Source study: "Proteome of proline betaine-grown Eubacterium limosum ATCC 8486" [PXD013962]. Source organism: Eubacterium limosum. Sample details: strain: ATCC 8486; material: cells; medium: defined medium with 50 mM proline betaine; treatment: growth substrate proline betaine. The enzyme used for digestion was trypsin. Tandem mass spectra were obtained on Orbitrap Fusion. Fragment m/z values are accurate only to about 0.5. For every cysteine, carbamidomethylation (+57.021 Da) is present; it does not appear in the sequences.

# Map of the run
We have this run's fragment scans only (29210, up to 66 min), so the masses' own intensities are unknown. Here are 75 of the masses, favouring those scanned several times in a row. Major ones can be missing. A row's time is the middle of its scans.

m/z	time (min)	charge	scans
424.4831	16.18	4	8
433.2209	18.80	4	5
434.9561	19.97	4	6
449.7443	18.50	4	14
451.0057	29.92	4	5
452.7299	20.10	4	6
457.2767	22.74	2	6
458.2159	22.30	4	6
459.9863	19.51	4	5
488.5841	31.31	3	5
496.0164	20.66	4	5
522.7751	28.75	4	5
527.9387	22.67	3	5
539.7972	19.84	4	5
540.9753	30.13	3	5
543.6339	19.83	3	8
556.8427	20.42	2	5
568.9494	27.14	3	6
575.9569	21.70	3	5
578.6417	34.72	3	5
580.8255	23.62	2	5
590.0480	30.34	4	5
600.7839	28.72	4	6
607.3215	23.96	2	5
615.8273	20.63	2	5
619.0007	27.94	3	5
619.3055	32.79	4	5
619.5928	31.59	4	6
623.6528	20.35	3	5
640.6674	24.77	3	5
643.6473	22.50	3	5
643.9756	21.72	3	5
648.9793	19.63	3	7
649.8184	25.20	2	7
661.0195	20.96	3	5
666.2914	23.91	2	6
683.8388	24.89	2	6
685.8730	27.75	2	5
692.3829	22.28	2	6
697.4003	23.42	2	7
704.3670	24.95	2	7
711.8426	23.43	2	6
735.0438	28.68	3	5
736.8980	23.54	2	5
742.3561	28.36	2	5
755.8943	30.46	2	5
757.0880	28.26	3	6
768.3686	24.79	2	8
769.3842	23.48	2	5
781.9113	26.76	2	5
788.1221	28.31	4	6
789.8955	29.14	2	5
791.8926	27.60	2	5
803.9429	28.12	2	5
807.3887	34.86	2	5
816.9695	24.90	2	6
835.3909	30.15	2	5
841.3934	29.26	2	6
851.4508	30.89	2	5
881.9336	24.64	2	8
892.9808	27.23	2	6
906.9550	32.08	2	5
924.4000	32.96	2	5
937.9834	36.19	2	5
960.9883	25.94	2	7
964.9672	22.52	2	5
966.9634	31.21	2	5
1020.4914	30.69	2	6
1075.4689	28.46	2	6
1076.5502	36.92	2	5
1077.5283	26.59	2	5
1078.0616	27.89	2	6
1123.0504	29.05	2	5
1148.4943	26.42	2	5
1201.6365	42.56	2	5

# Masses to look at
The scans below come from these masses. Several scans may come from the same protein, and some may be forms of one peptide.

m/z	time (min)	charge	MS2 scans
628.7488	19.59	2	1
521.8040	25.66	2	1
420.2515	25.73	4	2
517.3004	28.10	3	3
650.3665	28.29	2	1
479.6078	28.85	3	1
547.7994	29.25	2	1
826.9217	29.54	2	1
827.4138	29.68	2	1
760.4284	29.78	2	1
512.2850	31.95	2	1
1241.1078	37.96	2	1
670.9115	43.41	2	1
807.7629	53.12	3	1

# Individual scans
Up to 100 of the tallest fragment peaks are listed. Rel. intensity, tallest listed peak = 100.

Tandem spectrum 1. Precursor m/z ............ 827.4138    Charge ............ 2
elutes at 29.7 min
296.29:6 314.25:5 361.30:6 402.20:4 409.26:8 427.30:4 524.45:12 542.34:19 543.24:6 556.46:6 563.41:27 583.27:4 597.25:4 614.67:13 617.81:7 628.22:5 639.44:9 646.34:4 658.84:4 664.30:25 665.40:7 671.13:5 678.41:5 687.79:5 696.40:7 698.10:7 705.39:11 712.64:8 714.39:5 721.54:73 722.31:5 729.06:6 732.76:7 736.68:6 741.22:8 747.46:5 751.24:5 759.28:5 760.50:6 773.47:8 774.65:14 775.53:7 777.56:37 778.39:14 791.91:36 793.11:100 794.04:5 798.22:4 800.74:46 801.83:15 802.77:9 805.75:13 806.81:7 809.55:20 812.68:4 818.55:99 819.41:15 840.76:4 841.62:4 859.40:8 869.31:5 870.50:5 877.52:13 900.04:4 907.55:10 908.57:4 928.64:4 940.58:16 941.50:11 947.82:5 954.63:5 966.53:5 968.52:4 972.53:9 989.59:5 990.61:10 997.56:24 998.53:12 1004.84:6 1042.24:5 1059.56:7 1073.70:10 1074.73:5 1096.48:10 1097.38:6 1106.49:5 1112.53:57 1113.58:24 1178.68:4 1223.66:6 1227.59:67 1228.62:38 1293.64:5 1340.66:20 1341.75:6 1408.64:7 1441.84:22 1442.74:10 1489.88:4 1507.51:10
Identified fragments: 296.29 b3-18, 314.25 b3, 361.30 y3, 409.26 b4-18, 427.30 b4, 524.45 b5-18, 542.34 b5, 543.24 b5+i, 563.41 y5, 614.67 y11(2+), 639.44 b6-18, 646.34 y6-18, 664.30 y6, 665.40 y6+i, 696.40 b7-18, 712.64 y13-18(2+), 714.39 b7, 721.54 y13(2+), 760.50 y7-17, 777.56 y7, 778.39 y7+i, 818.55 parent-18(2+), 859.40 b8-18, 877.52 b8, 940.58 y8, 941.50 y8+i, 972.53 b9-18, 990.61 b9, 997.56 y9, 998.53 y9+i, 1073.70 b10-18, 1112.53 y10, 1113.58 y10+i, 1178.68 b11, 1227.59 y11, 1228.62 y11+i, 1293.64 b12, 1340.66 y12, 1341.75 y12+i, 1408.64 b13, 1441.84 y13, 1442.74 y13+i
Ranking:
1) VLTLDN[Deamidated]GYLTSDDVK (confidence 98%)
From: Cell division ATP-binding protein FtsE (ftsE, A0AAC9QW66)

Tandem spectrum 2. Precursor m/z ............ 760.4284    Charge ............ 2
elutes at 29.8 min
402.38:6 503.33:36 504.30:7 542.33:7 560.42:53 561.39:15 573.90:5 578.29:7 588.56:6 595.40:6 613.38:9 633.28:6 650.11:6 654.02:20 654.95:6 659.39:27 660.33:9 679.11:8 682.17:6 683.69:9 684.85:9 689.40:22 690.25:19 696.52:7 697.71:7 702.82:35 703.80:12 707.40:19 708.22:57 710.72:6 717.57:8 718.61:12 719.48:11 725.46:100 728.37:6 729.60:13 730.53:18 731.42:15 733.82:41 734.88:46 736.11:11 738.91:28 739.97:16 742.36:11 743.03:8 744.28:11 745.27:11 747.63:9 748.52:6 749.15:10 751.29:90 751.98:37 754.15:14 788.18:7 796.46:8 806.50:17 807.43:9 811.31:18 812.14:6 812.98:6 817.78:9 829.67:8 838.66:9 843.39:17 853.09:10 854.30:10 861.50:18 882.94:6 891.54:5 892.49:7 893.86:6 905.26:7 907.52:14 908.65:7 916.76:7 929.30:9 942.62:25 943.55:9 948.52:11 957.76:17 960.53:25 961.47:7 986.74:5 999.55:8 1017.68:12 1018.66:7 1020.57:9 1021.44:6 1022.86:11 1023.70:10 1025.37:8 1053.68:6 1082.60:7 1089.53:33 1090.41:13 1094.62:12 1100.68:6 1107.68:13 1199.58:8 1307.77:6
Identified fragments: 402.38 y3, 503.33 y4, 504.30 y4+i, 542.33 y5-18, 560.42 y5, 561.39 y5+i, 595.40 b6-18, 613.38 b6, 659.39 y6, 660.33 y6+i, 696.52 b7-18, 751.29 parent-18(2+), 806.50 y7, 807.43 y7+i, 843.39 b8-18, 861.50 b8, 907.52 y8, 908.65 y8+i, 942.62 b9-18, 943.55 b9-18+i, 960.53 b9, 961.47 b9+i, 999.55 b10-18, 1017.68 b10, 1018.66 b10+i, 1020.57 y9, 1021.44 y9+i, 1100.68 b11-18, 1107.68 y10, 1307.77 y12
Ranking:
1) VIAESLTFVGTVQR (confidence 99%)
From: PHP domain-containing protein (B2M23_13265, A0AAC9QVE8)

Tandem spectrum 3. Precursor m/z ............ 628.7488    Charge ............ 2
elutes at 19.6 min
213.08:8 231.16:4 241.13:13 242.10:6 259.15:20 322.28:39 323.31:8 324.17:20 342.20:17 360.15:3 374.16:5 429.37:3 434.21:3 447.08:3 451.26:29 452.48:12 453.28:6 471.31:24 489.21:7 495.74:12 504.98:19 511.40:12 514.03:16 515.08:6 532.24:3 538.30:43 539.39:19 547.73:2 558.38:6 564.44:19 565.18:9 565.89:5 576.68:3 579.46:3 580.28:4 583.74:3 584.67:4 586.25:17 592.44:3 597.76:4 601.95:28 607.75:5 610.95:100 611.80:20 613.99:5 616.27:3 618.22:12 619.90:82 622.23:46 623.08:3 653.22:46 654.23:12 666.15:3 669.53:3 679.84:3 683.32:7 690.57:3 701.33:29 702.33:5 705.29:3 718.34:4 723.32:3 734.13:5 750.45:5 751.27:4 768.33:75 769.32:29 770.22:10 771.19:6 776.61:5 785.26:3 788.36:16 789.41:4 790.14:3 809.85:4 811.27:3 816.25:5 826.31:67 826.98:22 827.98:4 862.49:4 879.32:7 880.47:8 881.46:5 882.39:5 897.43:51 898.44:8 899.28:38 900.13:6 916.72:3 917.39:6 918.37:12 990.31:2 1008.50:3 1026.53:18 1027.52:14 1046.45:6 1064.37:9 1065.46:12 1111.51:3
Identified fragments: 213.08 b2-18, 231.16 b2, 322.28 y2, 342.20 b3-18, 360.15 b3, 434.21 y3-17, 451.26 y3, 471.31 b4-18, 489.21 b4, 514.03 y8(2+), 538.30 y4, 539.39 y4+i, 564.44 y9(2+), 586.25 b5-18, 619.90 parent-18(2+), 653.22 y5, 654.23 y5+i, 701.33 b6-18, 702.33 b6-18+i, 768.33 y6, 769.32 y6+i, 788.36 b7-18, 789.41 b7-18+i, 879.32 y7-18, 897.43 y7, 898.44 y7+i, 917.39 b8-18, 1008.50 y8-18, 1026.53 y8, 1027.52 y8+i, 1064.37 b9-18
Ranking:
1) ETEEDDSEFR (confidence 99%)
From: PHP domain-containing protein (B2M23_13265, A0AAC9QVE8)

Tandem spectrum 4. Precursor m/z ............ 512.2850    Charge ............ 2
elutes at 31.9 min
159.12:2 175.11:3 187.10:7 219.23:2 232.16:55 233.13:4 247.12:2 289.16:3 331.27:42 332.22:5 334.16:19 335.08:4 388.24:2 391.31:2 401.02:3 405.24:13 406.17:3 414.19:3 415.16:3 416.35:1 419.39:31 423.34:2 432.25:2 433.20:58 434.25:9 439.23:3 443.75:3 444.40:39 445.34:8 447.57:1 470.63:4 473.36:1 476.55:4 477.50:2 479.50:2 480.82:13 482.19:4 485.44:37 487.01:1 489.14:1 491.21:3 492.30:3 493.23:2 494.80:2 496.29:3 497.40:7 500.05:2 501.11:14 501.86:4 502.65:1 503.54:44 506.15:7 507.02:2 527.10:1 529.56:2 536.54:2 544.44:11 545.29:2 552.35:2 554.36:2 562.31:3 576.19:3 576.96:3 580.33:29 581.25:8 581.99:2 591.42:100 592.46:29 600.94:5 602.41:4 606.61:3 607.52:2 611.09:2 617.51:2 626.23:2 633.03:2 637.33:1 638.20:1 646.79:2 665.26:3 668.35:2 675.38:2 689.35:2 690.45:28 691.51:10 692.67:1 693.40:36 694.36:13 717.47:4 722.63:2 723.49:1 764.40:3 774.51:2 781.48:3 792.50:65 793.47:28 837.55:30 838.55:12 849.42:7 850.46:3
Identified fragments: 175.11 y1, 187.10 b2, 232.16 y2, 331.27 y3, 334.16 b3, 405.24 a4, 415.16 b4-18, 419.39 y7(2+), 433.20 b4, 434.25 b4+i, 444.40 y4, 445.34 y4+i, 503.54 parent-18(2+), 552.35 a5, 562.31 b5-18, 580.33 b5, 581.25 b5+i, 591.42 y5, 592.46 y5+i, 690.45 y6, 691.51 y6+i, 693.40 b6, 694.36 b6+i, 774.51 b7-18, 792.50 b7, 793.47 b7+i, 837.55 y7, 838.55 y7+i, 849.42 b8, 850.46 b8+i
Ranking:
1) GEFVFLVGR (confidence 99%)
From: Cell division ATP-binding protein FtsE (ftsE, A0AAC9QW66)

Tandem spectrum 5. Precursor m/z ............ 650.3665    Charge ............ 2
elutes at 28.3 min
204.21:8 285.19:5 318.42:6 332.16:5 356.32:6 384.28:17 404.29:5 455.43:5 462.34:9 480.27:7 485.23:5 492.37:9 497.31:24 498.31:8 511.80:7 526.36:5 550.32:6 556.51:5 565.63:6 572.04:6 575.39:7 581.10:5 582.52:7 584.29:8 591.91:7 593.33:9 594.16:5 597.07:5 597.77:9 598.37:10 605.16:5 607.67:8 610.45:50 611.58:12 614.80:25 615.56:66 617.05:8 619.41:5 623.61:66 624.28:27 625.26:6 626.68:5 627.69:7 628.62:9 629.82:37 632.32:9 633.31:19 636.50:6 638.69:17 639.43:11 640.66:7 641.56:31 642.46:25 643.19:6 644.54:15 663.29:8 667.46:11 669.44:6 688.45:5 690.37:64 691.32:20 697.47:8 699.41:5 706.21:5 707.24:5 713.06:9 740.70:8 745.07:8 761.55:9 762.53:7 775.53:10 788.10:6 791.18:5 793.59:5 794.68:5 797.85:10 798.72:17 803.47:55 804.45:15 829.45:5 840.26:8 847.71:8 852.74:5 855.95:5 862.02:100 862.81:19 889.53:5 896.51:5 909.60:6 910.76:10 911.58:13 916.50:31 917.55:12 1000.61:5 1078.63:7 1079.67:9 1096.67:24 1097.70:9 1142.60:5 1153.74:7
Identified fragments: 204.21 y2, 285.19 b3, 356.32 a4, 384.28 b4, 404.29 y4, 480.27 b5-17, 497.31 b5, 498.31 b5+i, 593.33 b6-17, 594.16 b6-17+i, 610.45 b6, 611.58 b6+i, 633.31 y6, 639.43 a7, 641.56 parent-18(2+), 667.46 b7, 690.37 y7, 691.32 y7+i, 803.47 y8, 804.45 y8+i, 896.51 b9, 916.50 y9, 917.55 y9+i, 1078.63 b11-18, 1079.67 b11-17, 1096.67 b11, 1097.70 b11+i, 1153.74 b12
Ranking:
1) GINVIIGDNSIGK (confidence 99%)
From: PHP domain-containing protein (B2M23_13265, A0AAC9QVE8)

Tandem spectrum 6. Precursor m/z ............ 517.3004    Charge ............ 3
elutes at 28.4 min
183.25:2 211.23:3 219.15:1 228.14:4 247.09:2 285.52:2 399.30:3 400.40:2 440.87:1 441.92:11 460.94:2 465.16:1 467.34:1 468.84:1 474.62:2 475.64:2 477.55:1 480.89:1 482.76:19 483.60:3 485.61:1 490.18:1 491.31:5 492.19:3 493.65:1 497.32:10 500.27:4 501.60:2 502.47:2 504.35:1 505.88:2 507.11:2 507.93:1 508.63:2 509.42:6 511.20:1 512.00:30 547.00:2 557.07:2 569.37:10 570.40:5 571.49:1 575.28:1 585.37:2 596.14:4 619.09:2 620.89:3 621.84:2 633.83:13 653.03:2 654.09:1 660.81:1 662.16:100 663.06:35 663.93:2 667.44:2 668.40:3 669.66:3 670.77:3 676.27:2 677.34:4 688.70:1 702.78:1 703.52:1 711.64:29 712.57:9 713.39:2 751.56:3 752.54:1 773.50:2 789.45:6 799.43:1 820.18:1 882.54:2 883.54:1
Identified fragments: 228.14 b2, 399.30 y3, 441.92 b8(2+) or y12(3+), 482.76 b9-18(2+) or b9-17(2+), 509.42 b5, 569.37 y5, 570.40 y5+i, 662.16 y12(2+), 668.40 y6, 711.64 y13(2+), 751.56 b7, 752.54 b7+i, 882.54 b8, 883.54 b8+i
Ranking:
1) KVPLALEMVGLSHR (confidence 99%)
From: Cell division ATP-binding protein FtsE (ftsE, A0AAC9QW66)

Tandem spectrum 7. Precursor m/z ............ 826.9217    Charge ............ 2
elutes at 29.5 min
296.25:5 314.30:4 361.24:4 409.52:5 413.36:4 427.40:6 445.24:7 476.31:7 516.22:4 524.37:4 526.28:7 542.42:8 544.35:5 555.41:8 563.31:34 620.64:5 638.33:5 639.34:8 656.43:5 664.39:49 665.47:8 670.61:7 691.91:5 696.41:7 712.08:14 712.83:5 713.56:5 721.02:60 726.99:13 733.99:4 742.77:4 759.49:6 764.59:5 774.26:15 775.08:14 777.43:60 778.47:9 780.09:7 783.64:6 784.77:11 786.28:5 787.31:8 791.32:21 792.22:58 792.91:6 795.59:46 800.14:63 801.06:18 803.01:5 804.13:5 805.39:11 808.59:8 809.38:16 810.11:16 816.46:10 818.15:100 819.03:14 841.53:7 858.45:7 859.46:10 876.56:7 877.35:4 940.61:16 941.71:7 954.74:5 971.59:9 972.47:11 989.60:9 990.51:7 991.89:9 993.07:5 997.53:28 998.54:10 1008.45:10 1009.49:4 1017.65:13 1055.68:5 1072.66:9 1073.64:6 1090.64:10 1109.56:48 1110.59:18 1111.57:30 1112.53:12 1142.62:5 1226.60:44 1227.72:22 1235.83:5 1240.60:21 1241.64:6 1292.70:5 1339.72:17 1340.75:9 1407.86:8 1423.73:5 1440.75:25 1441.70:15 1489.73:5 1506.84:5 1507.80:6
Against scan 1, the neutral mass is about 0.98 Da lighter. Recurring here: scan 1's b4, b5, y3, y5, y6, y7, y8 and y9.
Identified fragments: 296.25 b3-18, 314.30 b3, 361.24 y3, 427.40 b4, 476.31 y4, 524.37 b5-18, 542.42 b5, 563.31 y5, 638.33 b6-18, 639.34 b6-17, 656.43 b6, 664.39 y6, 665.47 y6+i, 696.41 b7-17, 712.08 y13-18(2+), 713.56 b7, 721.02 y13(2+), 759.49 y7-18, 777.43 y7, 778.47 y7+i, 818.15 parent-18(2+), 858.45 b8-18, 859.46 b8-17, 876.56 b8, 940.61 y8, 941.71 y8+i, 971.59 b9-18, 972.47 b9-17, 989.60 b9, 990.51 b9+i, 997.53 y9, 998.54 y9+i, 1072.66 b10-18, 1090.64 b10, 1111.57 y10, 1112.53 y10+i, 1226.60 y11, 1227.72 y11+i, 1292.70 b12, 1339.72 y12, 1340.75 y12+i, 1423.73 y13-17, 1440.75 y13, 1441.70 y13+i, 1489.73 b14-17, 1506.84 b14, 1507.80 b14+i
Ranking:
1) VLTLDNGYLTSDDVK (confidence 99%)
From: Cell division ATP-binding protein FtsE (ftsE, A0AAC9QW66)

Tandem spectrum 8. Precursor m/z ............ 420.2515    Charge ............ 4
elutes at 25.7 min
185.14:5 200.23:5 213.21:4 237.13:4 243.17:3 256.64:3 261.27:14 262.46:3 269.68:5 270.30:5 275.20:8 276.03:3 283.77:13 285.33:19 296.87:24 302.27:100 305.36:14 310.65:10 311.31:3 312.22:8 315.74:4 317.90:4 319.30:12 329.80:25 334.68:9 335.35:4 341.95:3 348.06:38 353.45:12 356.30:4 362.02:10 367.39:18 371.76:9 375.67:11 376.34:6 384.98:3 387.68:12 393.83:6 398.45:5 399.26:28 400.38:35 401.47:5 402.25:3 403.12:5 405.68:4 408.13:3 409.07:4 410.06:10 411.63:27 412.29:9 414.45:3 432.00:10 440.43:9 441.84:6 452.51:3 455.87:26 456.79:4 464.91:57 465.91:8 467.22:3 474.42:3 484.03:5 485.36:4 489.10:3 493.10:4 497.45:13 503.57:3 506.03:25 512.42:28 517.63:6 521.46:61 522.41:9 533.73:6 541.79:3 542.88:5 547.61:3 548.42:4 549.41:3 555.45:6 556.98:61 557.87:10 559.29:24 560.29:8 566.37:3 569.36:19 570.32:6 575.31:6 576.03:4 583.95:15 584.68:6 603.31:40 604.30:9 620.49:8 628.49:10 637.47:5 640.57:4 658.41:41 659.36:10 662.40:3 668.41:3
Relative to scan 6, this peptide measures about 128.10 Da heavier. The peaks in common include scan 6's y3, y5 and y6. Shifted by that mass: scan 6's b2 to 356.30 (b3 here), b5 to 637.47 (b6 here).
Identified fragments: 283.77 b5(2+), 312.22 y2, 319.30 b6(2+), 348.06 y9(3+), 356.30 b3, 399.26 y3, 400.38 y7(2+), 440.43 b8(2+), 464.91 y8(2+), 506.03 b9(2+), 512.42 y4, 521.46 y9(2+), 556.98 y10(2+), 566.37 b5, 569.36 y5, 570.32 y5+i, 583.95 b11(2+), 637.47 b6, 668.41 y6
Ranking:
1) KKVPLALEMVGLSHR (confidence 99%)
From: Cell division ATP-binding protein FtsE (ftsE, A0AAC9QW66)

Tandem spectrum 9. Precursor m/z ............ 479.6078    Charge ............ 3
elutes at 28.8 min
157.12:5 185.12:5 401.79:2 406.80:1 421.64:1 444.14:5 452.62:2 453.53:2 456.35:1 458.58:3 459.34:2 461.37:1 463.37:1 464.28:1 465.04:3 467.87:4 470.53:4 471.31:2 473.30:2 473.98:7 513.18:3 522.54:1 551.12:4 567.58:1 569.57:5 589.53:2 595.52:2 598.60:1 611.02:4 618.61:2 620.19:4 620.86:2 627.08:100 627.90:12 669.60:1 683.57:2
Identified fragments: 157.12 a2, 185.12 b2, 569.57 y10(2+), 627.08 y11(2+), 683.57 y12(2+)
Ranking:
1) AIDLDTVLIAHQK (confidence 55%)
2) other (confidence 45%)
From: PHP domain-containing protein (B2M23_13265, A0AAC9QVE8), if the peptide is right

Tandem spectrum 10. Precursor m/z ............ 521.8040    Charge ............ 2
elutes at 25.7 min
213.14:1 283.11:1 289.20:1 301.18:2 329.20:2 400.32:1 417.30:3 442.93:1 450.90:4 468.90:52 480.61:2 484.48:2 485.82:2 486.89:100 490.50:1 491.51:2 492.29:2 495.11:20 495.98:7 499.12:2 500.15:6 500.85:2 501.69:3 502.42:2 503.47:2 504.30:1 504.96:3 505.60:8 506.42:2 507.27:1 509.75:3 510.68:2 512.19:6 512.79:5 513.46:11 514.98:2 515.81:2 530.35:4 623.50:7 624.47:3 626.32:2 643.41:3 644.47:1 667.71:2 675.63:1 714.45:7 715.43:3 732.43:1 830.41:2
Identified fragments: 289.20 y2, 329.20 b4, 417.30 y3, 512.79 parent-18(2+), 530.35 y4, 643.41 y5, 644.47 y5+i, 714.45 y6, 715.43 y6+i
Ranking:
1) SAGIALLQNR (confidence 90%)
From: Lysine-N-methylase (B2M23_06690, A0AAC9W222)

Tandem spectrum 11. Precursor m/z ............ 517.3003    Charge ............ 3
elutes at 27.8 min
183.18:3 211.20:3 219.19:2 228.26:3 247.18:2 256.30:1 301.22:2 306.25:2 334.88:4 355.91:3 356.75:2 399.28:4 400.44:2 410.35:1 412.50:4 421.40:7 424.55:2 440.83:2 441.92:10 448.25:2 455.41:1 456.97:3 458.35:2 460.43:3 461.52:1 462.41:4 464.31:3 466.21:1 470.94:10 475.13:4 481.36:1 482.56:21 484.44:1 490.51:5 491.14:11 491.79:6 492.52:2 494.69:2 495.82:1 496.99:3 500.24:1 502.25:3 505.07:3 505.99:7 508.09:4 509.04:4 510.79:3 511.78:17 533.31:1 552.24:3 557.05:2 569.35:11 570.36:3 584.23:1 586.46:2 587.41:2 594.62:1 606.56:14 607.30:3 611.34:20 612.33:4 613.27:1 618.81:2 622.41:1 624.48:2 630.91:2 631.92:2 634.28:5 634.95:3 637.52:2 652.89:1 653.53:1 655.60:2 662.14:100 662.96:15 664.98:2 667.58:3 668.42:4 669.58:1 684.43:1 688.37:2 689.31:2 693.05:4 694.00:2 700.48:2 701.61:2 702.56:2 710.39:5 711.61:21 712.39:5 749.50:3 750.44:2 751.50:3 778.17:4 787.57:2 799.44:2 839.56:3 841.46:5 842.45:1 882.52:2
The same precursor as scan 6. Recurring here: that scan's b2, b7, y3, y5, y6, y12(2+) and y13(2+).
Identified fragments: 228.26 b2, 399.28 y3, 441.92 b8(2+) or y12(3+), 482.56 b9-18(2+), 569.35 y5, 570.36 y5+i, 611.34 b12-17(2+) or b12-18(2+), 662.14 y12(2+), 668.42 y6, 669.58 y6+i, 711.61 y13(2+), 751.50 b7
Ranking:
1) KVPLALEMVGLSHR (confidence 99%)
From: Cell division ATP-binding protein FtsE (ftsE, A0AAC9QW66)

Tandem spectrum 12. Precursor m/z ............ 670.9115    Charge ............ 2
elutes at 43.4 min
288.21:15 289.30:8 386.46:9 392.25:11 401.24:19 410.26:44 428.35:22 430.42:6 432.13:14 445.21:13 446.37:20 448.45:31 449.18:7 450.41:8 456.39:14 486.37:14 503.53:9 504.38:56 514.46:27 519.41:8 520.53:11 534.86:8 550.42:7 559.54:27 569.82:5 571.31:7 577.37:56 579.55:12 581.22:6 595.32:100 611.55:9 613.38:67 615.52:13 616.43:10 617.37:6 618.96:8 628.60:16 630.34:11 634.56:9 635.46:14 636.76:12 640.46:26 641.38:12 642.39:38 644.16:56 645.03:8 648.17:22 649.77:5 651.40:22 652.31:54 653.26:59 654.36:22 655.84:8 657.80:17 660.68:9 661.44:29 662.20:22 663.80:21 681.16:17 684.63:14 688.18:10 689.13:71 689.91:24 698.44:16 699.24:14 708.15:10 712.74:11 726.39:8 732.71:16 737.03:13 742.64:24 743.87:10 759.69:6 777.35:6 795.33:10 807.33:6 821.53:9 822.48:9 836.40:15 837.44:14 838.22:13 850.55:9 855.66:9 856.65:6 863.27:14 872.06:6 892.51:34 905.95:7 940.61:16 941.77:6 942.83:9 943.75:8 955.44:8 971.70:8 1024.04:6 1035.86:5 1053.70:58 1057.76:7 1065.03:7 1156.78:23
Identified fragments: 288.21 y2, 401.24 y3, 486.37 b5, 514.46 y4, 698.44 b7, 742.64 y6, 855.66 y7, 856.65 y7+i, 940.61 b9, 941.77 b9+i, 942.83 y8, 1035.86 b10-18, 1053.70 b10, 1057.76 y9, 1156.78 y10
Ranking:
1) AIVDSIVELLIR (confidence 90%)
From: PHP domain-containing protein (B2M23_13265, A0AAC9QVE8)

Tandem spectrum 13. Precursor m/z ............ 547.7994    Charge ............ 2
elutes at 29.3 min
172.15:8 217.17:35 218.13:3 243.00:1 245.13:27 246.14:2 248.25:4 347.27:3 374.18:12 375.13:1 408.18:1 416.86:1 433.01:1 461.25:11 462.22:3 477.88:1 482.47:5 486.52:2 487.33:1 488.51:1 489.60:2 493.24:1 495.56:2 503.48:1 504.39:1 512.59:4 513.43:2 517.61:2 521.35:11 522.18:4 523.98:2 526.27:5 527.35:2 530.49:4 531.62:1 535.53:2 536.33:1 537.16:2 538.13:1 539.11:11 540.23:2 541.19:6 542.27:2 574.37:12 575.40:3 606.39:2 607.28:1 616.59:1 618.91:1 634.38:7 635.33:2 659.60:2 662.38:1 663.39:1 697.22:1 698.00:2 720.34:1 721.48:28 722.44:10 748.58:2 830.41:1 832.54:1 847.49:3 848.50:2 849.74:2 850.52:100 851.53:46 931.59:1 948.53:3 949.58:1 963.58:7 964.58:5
Identified fragments: 217.17 a2, 245.13 b2, 248.25 y2, 347.27 y3, 374.18 b3, 375.13 b3+i, 461.25 y4, 462.22 y4+i, 482.47 y8(2+), 521.35 b4, 522.18 b4+i, 539.11 parent-18(2+), 574.37 y5, 575.40 y5+i, 634.38 b5, 635.33 b5+i, 721.48 y6, 722.44 y6+i, 847.49 b7, 850.52 y7, 851.53 y7+i, 948.53 b8, 949.58 b8+i, 963.58 y8, 964.58 y8+i
Ranking:
1) MIEFINVTK (confidence 99%)
From: Cell division ATP-binding protein FtsE (ftsE, A0AAC9QW66)

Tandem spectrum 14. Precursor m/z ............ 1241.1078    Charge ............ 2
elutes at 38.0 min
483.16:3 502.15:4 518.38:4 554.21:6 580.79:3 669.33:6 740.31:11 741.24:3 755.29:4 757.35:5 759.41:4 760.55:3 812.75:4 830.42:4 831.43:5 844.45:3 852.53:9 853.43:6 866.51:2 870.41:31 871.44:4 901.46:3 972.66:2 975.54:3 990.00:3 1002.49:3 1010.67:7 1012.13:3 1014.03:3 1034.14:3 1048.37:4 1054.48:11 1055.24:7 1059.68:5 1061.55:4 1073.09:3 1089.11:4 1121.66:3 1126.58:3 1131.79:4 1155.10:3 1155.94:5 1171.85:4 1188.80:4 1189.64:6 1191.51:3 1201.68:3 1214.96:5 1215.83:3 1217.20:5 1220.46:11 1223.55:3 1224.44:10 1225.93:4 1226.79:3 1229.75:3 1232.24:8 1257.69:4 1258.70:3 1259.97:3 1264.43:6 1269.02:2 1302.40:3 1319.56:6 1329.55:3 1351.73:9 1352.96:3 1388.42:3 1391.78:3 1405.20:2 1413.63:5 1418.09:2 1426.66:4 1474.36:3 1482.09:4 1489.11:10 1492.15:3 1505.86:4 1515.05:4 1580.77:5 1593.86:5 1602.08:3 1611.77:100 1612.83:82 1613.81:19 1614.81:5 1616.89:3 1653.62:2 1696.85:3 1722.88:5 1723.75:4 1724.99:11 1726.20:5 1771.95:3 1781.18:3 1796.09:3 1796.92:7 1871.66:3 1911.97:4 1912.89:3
Identified fragments: 483.16 b4-17, 518.38 y4, 554.21 b5-17, 669.33 b6-17, 740.31 b7-17, 741.24 b7-17+i, 757.35 b7, 759.41 y7, 830.42 y8, 852.53 b8-18, 870.41 b8, 871.44 b8+i, 901.46 y9, 1002.49 y10, 1059.68 y11, 1188.80 y12, 1351.73 y13, 1580.77 b14, 1593.86 y15-18, 1611.77 y15, 1612.83 y15+i, 1722.88 b16, 1723.75 b16+i, 1724.99 y16, 1796.09 y17
Ranking:
1) QEELADALPYYEGTAAGALEELK (confidence 99%)
From: PHP domain-containing protein (B2M23_13265, A0AAC9QVE8)

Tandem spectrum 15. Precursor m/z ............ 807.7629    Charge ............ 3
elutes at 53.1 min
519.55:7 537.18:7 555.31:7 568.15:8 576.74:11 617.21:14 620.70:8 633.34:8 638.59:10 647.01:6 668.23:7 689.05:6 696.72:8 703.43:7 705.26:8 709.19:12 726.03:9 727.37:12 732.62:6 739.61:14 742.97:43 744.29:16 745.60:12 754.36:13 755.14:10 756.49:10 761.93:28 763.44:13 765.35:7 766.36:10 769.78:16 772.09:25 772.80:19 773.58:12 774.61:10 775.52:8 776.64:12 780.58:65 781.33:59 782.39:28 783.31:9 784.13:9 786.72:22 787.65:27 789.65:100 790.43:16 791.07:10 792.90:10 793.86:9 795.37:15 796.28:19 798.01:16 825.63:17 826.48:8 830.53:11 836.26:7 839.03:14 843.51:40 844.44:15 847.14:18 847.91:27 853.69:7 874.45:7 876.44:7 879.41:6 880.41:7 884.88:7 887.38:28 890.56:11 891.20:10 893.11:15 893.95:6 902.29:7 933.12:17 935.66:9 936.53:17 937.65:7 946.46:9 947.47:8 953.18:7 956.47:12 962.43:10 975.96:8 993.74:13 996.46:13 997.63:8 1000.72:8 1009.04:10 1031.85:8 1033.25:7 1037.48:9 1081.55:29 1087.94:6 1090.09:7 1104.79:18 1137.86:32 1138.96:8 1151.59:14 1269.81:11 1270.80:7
Identified fragments: none
Ranking: unknown

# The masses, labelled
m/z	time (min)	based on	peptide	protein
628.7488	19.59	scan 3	ETEEDDSEFR	PHP domain-containing protein (A0AAC9QVE8)
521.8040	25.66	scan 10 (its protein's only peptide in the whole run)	SAGIALLQNR	Lysine-N-methylase (A0AAC9W222) (rests on one peptide)
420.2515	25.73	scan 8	KKVPLALEMVGLSHR	ftsE
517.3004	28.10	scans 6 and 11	KVPLALEMVGLSHR	ftsE
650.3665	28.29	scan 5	GINVIIGDNSIGK	PHP domain-containing protein (A0AAC9QVE8)
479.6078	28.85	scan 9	AIDLDTVLIAHQK (uncertain)	PHP domain-containing protein (A0AAC9QVE8), if the peptide is right
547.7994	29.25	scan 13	MIEFINVTK	ftsE
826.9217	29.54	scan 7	VLTLDNGYLTSDDVK	ftsE
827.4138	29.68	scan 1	VLTLDN[Deamidated]GYLTSDDVK	ftsE
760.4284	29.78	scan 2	VIAESLTFVGTVQR	PHP domain-containing protein (A0AAC9QVE8)
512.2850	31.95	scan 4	GEFVFLVGR	ftsE
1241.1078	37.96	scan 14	QEELADALPYYEGTAAGALEELK	PHP domain-containing protein (A0AAC9QVE8)
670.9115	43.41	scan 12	AIVDSIVELLIR	PHP domain-containing protein (A0AAC9QVE8)
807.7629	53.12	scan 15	no label	-

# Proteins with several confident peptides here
- Scans 1, 4, 6, 7, 8, 11 and 13: 5 peptides of Cell division ATP-binding protein FtsE (ftsE, A0AAC9QW66). These scans cover residues 1-9, 29-37, 117-131 and 208-222 of its 229 residues.
- Scans 2, 3, 5, 12 and 14: 5 peptides of PHP domain-containing protein (B2M23_13265, A0AAC9QVE8). These scans cover residues 242-251, 307-319, 441-454, 555-566 and 629-651 of its 808 residues. Scan 9 may belong here too.